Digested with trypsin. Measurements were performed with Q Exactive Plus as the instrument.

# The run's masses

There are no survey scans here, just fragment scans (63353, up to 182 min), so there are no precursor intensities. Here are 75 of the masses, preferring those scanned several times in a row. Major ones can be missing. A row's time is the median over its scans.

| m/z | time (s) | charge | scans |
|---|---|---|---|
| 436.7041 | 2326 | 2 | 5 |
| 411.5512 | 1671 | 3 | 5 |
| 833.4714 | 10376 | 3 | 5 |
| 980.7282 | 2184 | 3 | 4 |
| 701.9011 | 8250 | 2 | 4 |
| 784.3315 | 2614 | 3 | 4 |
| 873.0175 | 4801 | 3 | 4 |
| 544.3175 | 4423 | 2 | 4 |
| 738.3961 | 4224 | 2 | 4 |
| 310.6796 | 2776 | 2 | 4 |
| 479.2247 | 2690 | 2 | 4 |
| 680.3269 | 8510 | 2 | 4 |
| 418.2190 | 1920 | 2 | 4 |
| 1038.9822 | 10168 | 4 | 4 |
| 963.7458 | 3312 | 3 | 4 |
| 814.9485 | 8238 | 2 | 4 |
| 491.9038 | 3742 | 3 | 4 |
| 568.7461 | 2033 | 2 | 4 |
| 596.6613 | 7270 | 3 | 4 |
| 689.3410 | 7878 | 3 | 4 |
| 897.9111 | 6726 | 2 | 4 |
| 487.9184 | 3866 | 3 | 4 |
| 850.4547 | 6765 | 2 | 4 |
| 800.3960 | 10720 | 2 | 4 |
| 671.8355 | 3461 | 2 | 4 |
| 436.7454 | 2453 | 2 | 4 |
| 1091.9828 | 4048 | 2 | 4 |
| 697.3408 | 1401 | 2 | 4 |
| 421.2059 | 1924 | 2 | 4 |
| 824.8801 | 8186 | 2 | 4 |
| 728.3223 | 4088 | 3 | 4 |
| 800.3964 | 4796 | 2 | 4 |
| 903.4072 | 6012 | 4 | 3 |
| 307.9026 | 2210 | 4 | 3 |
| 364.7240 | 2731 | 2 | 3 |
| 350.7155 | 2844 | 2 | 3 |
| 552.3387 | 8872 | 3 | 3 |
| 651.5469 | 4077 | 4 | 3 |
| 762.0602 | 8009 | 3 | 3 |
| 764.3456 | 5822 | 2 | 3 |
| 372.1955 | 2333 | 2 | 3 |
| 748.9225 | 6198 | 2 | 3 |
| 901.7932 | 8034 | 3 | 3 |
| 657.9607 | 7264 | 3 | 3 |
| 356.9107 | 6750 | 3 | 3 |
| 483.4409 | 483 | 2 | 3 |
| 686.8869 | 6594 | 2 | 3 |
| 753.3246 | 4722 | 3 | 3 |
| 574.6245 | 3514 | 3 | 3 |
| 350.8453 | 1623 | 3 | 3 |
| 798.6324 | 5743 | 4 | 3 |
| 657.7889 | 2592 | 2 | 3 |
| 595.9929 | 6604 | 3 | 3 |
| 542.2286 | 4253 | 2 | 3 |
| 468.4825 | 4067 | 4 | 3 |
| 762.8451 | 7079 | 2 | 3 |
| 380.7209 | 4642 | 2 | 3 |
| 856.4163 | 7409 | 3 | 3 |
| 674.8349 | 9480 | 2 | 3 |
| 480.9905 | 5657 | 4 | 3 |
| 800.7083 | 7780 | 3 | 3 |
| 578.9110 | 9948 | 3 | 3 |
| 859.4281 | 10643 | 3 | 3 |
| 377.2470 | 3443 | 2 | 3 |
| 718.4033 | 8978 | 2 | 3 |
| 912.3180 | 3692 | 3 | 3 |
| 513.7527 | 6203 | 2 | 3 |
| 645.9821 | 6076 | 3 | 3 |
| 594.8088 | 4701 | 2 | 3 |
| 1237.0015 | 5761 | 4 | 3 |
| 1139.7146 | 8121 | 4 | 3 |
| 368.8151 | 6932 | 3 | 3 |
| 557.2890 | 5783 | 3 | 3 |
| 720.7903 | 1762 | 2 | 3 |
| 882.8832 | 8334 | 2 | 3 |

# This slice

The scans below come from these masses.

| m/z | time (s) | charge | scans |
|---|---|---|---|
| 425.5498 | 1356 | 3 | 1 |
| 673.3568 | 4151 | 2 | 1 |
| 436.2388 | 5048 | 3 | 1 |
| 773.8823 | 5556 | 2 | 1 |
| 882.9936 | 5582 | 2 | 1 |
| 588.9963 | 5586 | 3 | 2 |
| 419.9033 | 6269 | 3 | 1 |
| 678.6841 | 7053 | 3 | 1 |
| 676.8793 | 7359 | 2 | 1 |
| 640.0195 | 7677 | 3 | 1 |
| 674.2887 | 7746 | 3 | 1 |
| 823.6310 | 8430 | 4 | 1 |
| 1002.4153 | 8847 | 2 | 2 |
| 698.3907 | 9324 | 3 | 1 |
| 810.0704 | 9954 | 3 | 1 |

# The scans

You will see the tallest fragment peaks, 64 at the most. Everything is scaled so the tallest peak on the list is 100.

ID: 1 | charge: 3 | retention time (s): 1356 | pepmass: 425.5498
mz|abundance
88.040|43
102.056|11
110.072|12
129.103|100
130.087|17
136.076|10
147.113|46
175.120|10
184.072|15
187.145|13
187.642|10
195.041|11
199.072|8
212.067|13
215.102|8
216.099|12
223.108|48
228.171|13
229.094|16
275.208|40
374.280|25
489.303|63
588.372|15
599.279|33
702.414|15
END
Shortlist: {"NNENTNVDVKK": 0.99}
Labelled peaks: imm D = 88.040 | imm E = 102.056 | y(1)-H2O = 129.103 | y(1)-NH3 = 130.087 | y(1) = 147.113 | y(3)(2+) = 187.642 | b(2)-NH3 = 212.067 | int(VD) = 215.102 | int(NT) = 216.099 | int(VK) = 228.171 | b(2) = 229.094 | y(2) = 275.208 | y(3) = 374.280 | y(4) = 489.303 | y(5) = 588.372 | y(6) = 702.414

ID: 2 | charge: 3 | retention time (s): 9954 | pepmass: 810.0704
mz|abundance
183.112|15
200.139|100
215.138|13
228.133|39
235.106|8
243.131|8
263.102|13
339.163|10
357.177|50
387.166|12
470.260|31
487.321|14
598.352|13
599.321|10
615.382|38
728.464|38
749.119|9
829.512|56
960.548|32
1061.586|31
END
Shortlist: {"NIELLDDFDEYTMTIQQVIK": 0.90}
Labelled peaks: a(2) = 200.139 | int(TI) = 215.138 | b(2) = 228.133 | int(DF-CO) = 235.106 | int(IE) = 243.131 | int(DF) = 263.102 | b(3)-H2O = 339.163 | b(3) = 357.177 | b(4) = 470.260 | y(4) = 487.321 | y(5)-NH3 = 598.352 | y(5) = 615.382 | y(6) = 728.464 | y(7) = 829.512 | y(8) = 960.548 | y(9) = 1061.586

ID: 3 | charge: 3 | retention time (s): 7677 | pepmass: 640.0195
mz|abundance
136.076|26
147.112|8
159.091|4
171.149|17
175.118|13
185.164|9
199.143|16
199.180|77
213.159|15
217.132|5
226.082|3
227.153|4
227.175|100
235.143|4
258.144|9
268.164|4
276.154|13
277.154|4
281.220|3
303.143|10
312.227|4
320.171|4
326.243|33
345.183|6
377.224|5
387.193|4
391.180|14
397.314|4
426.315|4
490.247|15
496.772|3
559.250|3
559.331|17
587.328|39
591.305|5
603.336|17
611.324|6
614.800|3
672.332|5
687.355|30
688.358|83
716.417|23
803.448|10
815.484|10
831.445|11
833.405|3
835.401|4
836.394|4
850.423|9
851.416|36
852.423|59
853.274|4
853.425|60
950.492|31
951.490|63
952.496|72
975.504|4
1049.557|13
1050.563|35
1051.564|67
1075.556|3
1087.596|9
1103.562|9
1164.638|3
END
Shortlist: {"YRPGLPFSGQVLLVDEK": 0.99}
Labelled peaks: imm Y = 136.076 | y(1) = 147.112 | y(2)-H2O = 258.144 | y(2) = 276.154 | b(2)-NH3 = 303.143 | b(2) = 320.171 | y(3) = 391.180 | y(4) = 490.247 | a(5) = 559.331 | b(5) = 587.328 | y(5) = 603.336 | y(6) = 716.417 | a(7) = 803.448 | y(7) = 815.484 | b(7) = 831.445 | b(9) = 975.504 | y(10) = 1087.596 | b(10) = 1103.562

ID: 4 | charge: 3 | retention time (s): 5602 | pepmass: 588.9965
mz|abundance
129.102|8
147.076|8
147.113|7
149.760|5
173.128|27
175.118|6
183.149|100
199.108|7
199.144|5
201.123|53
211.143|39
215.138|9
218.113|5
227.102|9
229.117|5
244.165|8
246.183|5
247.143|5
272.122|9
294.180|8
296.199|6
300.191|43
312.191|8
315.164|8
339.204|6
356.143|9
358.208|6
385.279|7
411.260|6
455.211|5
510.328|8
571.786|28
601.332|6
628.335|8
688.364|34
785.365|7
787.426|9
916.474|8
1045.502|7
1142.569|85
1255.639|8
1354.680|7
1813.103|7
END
Shortlist: {"PITVVLPEEVSKDNPK": 0.99}
Labelled peaks: y(1)-H2O = 129.102 | y(1) = 147.113 | int(TV-CO) = 173.128 | a(2) = 183.149 | int(PE-CO) = 199.108 | int(VV) = 199.144 | int(TV) = 201.123 | b(2) = 211.143 | int(IT) = 215.138 | int(PE) = 227.102 | int(EV) = 229.117 | y(2) = 244.165 | b(3)-H2O = 294.180 | int(TVV) = 300.191 | b(3) = 312.191 | int(PEE) = 356.143 | y(3) = 358.208 | b(4) = 411.260 | int(PEEV) = 455.211 | b(5) = 510.328 | y(10)(2+) = 571.786 | y(5) = 601.332 | y(11)(2+) = 628.335 | y(6) = 688.364 | y(7) = 787.426 | y(8) = 916.474 | y(9) = 1045.502 | y(10) = 1142.569 | y(11) = 1255.639

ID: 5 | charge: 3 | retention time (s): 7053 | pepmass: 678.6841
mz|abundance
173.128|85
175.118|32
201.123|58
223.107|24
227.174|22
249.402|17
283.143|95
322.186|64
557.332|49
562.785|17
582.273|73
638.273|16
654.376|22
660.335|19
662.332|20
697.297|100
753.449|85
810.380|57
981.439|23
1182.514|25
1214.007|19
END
Shortlist: {"SLLKDPVVSNGNLDMEFR": 0.99}
Labelled peaks: a(2) = 173.128 | y(1) = 175.118 | b(2) = 201.123 | int(LL) = 227.174 | y(2) = 322.186 | b(5) = 557.332 | y(4) = 582.273 | b(6) = 654.376 | y(5) = 697.297 | b(7) = 753.449 | y(6) = 810.380 | y(8) = 981.439 | y(10) = 1182.514

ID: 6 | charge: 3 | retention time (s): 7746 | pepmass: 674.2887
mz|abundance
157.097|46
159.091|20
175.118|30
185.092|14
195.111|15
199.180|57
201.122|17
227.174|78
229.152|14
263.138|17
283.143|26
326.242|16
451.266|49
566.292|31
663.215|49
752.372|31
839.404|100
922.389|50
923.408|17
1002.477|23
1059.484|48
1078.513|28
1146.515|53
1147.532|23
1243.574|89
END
Shortlist: {"C[+57.0215]DNGFSPPSGYSWDYLR": 0.99}
Labelled peaks: int(SP-CO) = 157.097 | imm W = 159.091 | y(1) = 175.118 | int(SP) = 185.092 | int(PP) = 195.111 | y(3) = 451.266 | y(4) = 566.292 | b(6)-H2O = 663.215 | y(5) = 752.372 | y(6) = 839.404 | y(8) = 1059.484 | y(9) = 1146.515 | y(10) = 1243.574

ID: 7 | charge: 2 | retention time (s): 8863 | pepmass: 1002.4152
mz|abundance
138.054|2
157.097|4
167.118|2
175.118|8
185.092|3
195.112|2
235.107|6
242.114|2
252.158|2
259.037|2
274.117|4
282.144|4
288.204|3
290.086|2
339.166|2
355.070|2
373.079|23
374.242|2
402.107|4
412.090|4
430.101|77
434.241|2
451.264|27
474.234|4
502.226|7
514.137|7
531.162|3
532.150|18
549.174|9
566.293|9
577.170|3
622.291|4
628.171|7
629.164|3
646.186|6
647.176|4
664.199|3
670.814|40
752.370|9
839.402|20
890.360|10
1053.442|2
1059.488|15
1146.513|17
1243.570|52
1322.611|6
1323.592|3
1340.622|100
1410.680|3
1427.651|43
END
Relative to scan 6, this peptide measures about 17.03 Da lighter. Recurring here: scan 6's y(1), y(3), y(4), y(5), y(6), y(8), y(9) and y(10).
Shortlist: {"C[+39.9949]DNGFSPPSGYSWDYLR": 0.75}
Labelled peaks: int(SP-CO) = 157.097 | int(PP-CO) = 167.118 | y(1) = 175.118 | int(SP) = 185.092 | int(PP) = 195.112 | int(FS) = 235.107 | int(PSG) = 242.114 | b(2) = 259.037 | int(SW) = 274.117 | int(SPP) = 282.144 | y(2) = 288.204 | int(PPSG) = 339.166 | b(3)-H2O = 355.070 | b(3) = 373.079 | a(4) = 402.107 | b(4)-H2O = 412.090 | b(4) = 430.101 | y(3)-NH3 = 434.241 | y(3) = 451.264 | int(PPSGY) = 502.226 | a(5) = 549.174 | y(4) = 566.293 | b(5) = 577.170 | y(10)(2+) = 622.291 | b(6)-H2O = 646.186 | b(6)-NH3 = 647.176 | b(6) = 664.199 | y(11)(2+) = 670.814 | y(5) = 752.370 | y(6) = 839.402 | y(8) = 1059.488 | y(9) = 1146.513 | y(10) = 1243.570 | y(11)-H2O = 1322.611 | y(11)-NH3 = 1323.592 | y(11) = 1340.622 | y(12) = 1427.651

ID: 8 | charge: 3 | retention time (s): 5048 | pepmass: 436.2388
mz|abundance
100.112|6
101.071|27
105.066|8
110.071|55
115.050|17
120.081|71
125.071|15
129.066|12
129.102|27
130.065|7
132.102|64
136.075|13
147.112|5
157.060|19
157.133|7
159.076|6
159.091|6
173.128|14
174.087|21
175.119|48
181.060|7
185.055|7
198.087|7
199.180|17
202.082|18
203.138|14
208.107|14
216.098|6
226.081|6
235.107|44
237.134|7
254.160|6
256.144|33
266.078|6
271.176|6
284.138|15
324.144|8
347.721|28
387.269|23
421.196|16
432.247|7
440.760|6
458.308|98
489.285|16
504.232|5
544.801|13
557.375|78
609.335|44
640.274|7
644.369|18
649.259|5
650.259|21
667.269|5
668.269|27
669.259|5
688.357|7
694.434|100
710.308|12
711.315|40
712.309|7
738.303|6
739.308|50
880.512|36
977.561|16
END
Shortlist: {"NSQPWHVAVLR": 0.99}
Labelled peaks: imm Q = 101.071 | imm H = 110.071 | imm W = 159.091 | a(2) = 174.087 | y(1) = 175.119 | b(2)-NH3 = 185.055 | int(SQ-H2O) = 198.087 | b(2) = 202.082 | int(SQ) = 216.098 | int(HV) = 237.134 | int(PW-CO) = 256.144 | y(2)-NH3 = 271.176 | int(PW) = 284.138 | int(WH) = 324.144 | y(6)(2+) = 347.721 | y(3) = 387.269 | int(PWH) = 421.196 | y(7)-NH3(2+) = 432.247 | y(7)(2+) = 440.760 | y(4) = 458.308 | y(8)(2+) = 489.285 | y(9)-NH3(2+) = 544.801 | y(5) = 557.375 | y(6) = 694.434 | y(7) = 880.512 | y(8) = 977.561

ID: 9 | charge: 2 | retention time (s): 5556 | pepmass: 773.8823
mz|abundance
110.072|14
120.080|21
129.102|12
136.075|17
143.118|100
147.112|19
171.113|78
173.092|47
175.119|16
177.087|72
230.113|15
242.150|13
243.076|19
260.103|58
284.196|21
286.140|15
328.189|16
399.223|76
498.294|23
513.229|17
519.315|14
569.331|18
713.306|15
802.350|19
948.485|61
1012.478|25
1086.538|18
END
Shortlist: {"AVLDVAETGTEAAAATG": 0.90}
Labelled peaks: a(2) = 143.118 | b(2) = 171.113 | int(AT) = 173.092 | y(2) = 177.087 | y(3)-H2O = 230.113 | b(3) = 284.196 | int(DVA) = 286.140 | int(VLD) = 328.189 | b(4) = 399.223 | b(5) = 498.294 | b(6) = 569.331 | b(11) = 1086.538

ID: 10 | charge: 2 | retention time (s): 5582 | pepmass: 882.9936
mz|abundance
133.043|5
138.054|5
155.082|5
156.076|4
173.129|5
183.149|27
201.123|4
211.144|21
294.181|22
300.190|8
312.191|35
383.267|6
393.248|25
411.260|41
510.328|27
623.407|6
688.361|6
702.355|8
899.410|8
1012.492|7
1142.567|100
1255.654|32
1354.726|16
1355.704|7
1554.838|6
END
The same neutral mass as scan 4, at another charge and at about the same time. Shared peaks include scan 4's b(2), b(3), b(4), b(5), y(6), y(10) and y(11).
Shortlist: {"PITVVLPEEVSKDNPK": 0.90}
Labelled peaks: int(TV-CO) = 173.129 | a(2) = 183.149 | int(TV) = 201.123 | b(2) = 211.144 | b(3)-H2O = 294.181 | int(TVV) = 300.190 | b(3) = 312.191 | a(4) = 383.267 | b(4)-H2O = 393.248 | b(4) = 411.260 | b(5) = 510.328 | b(6) = 623.407 | y(6) = 688.361 | y(10) = 1142.567 | y(11) = 1255.654 | y(12) = 1354.726 | y(14) = 1554.838

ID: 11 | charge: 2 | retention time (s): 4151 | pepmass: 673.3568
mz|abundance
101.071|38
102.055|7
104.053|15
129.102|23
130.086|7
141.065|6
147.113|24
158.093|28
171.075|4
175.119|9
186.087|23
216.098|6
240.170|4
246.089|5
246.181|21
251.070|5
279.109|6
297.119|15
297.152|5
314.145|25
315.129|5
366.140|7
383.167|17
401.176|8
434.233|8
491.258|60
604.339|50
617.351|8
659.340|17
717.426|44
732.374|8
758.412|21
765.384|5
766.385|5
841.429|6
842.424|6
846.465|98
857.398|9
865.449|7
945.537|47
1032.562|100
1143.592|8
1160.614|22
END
Shortlist: {"NAQSVEILGGTTR": 0.99}
Labelled peaks: imm Q = 101.071 | imm E = 102.055 | a(2) = 158.093 | y(1) = 175.119 | b(2) = 186.087 | int(QS) = 216.098 | b(3)-NH3 = 297.119 | b(3) = 314.145 | b(4)-H2O = 383.167 | b(4) = 401.176 | y(4) = 434.233 | y(5) = 491.258 | y(6) = 604.339 | y(7) = 717.426 | y(8) = 846.465 | y(9) = 945.537 | y(10) = 1032.562 | y(11)-NH3 = 1143.592 | y(11) = 1160.614

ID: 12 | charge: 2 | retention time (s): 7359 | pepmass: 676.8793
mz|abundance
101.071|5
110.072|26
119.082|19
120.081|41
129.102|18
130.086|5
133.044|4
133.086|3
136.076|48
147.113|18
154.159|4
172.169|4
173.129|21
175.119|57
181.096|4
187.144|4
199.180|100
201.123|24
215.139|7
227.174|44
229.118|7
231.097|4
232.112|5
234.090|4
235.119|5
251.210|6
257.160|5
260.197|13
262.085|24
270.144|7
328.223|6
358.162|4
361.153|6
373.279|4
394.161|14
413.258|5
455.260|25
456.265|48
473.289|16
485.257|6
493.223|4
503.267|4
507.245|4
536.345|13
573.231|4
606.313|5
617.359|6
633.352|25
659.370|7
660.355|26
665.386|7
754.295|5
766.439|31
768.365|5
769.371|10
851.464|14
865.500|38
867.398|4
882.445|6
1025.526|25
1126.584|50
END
Shortlist: {"LITC[+57.0215]VTEYIIK": 0.99}
Labelled peaks: y(1)-H2O = 129.102 | y(1)-NH3 = 130.086 | imm C(cam) = 133.044 | imm Y = 136.076 | y(1) = 147.113 | int(VT-CO) = 173.129 | int(IT-CO) = 187.144 | a(2) = 199.180 | int(VT) = 201.123 | int(IT) = 215.139 | b(2) = 227.174 | int(TE) = 231.097 | int(TC[+57.0215]-CO) = 234.090 | y(2) = 260.197 | int(TC[+57.0215]) = 262.085 | b(3) = 328.223 | int(TC[+57.0215]V) = 361.153 | y(3) = 373.279 | int(TEY) = 394.161 | int(TEYI) = 507.245 | y(4) = 536.345 | y(5) = 665.386 | y(6) = 766.439 | y(7) = 865.500 | y(8) = 1025.526 | y(9) = 1126.584

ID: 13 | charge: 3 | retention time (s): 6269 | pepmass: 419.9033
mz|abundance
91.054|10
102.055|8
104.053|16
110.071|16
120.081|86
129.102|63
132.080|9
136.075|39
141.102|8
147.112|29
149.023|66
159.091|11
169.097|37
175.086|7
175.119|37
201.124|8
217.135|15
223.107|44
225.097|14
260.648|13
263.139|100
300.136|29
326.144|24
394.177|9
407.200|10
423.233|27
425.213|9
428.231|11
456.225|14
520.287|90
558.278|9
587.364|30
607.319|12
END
Shortlist: {"SHTVISLPTFR": 0.99}
Labelled peaks: imm H = 110.071 | imm F = 120.081 | y(1) = 175.119 | b(2) = 225.097 | y(4)(2+) = 260.648 | b(3) = 326.144 | b(4)-H2O = 407.200 | y(3) = 423.233 | b(4) = 425.213 | y(4) = 520.287 | b(6)-H2O = 607.319

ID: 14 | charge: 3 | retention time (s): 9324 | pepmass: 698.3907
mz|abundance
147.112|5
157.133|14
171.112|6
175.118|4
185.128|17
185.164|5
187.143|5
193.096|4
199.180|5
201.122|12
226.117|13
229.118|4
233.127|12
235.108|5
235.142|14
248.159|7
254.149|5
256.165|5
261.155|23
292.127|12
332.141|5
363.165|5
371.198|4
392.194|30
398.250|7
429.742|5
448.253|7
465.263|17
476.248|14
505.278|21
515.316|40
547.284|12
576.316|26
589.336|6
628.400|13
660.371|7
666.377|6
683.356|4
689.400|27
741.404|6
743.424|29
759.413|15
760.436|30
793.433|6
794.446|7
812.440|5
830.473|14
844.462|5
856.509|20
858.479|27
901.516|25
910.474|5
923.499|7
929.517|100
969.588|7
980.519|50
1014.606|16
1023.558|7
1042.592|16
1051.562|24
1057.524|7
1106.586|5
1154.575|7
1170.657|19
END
Shortlist: {"LQRPYTVAIAGYALALMNK": 0.99}
Labelled peaks: y(1) = 147.112 | int(AI-CO) = 157.133 | int(VA) = 171.112 | int(AI) = 185.128 | int(TV) = 201.122 | int(YA) = 235.108 | int(AIA) = 256.165 | y(2) = 261.155 | int(AGY) = 292.127 | int(AGYA) = 363.165 | y(3) = 392.194 | b(3) = 398.250 | b(7)(2+) = 429.742 | b(8)(2+) = 465.263 | y(4) = 505.278 | y(5) = 576.316 | y(6) = 689.400 | b(6)-H2O = 741.404 | b(6) = 759.413 | y(7) = 760.436 | b(7) = 858.479 | a(8) = 901.516 | y(8) = 923.499 | b(8) = 929.517 | y(9) = 980.519 | a(9) = 1014.606 | b(9) = 1042.592 | y(10) = 1051.562 | b(11) = 1170.657

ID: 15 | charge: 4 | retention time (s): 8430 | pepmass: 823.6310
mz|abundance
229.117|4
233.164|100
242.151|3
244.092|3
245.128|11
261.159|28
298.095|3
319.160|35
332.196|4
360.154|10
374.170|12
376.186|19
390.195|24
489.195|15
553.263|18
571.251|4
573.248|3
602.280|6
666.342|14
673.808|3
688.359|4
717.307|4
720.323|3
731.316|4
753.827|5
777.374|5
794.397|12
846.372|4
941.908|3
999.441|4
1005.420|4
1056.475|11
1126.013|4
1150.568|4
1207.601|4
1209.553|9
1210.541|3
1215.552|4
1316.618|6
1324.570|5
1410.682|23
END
Shortlist: {"FLDPFEIDDHQQVHC[+57.0215]PYDQLQIYAN[+0.9840]GK": 0.85}
Labelled peaks: int(LD) = 229.117 | a(2) = 233.164 | int(QL) = 242.151 | int(DQ) = 244.092 | int(PF) = 245.128 | b(2) = 261.159 | int(HC[+57.0215]) = 298.095 | y(3) = 319.160 | int(DPF) = 360.154 | int(PFE) = 374.170 | b(3) = 376.186 | y(4) = 390.195 | int(DPFE) = 489.195 | y(5) = 553.263 | int(PFEID) = 602.280 | y(6) = 666.342 | int(PFEIDD) = 717.307 | y(7)-NH3 = 777.374 | y(7) = 794.397 | y(10) = 1150.568 | y(20)(2+) = 1215.552 | y(12) = 1410.682

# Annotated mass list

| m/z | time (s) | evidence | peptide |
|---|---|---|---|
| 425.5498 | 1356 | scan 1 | NNENTNVDVKK |
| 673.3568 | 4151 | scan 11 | NAQSVEILGGTTR |
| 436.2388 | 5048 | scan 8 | NSQPWHVAVLR |
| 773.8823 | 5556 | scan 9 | AVLDVAETGTEAAAATG |
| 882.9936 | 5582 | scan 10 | PITVVLPEEVSKDNPK |
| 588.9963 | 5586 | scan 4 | PITVVLPEEVSKDNPK |
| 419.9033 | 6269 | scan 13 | SHTVISLPTFR |
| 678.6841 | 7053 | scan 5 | SLLKDPVVSNGNLDMEFR |
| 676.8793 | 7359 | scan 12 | LITC[+57.0215]VTEYIIK |
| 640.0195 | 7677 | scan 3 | YRPGLPFSGQVLLVDEK |
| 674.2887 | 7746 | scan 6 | C[+57.0215]DNGFSPPSGYSWDYLR |
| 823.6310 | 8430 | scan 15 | FLDPFEIDDHQQVHC[+57.0215]PYDQLQIYAN[+0.9840]GK |
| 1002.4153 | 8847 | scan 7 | C[+39.9949]DNGFSPPSGYSWDYLR (uncertain) |
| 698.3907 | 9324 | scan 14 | LQRPYTVAIAGYALALMNK |
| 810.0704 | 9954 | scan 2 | NIELLDDFDEYTMTIQQVIK |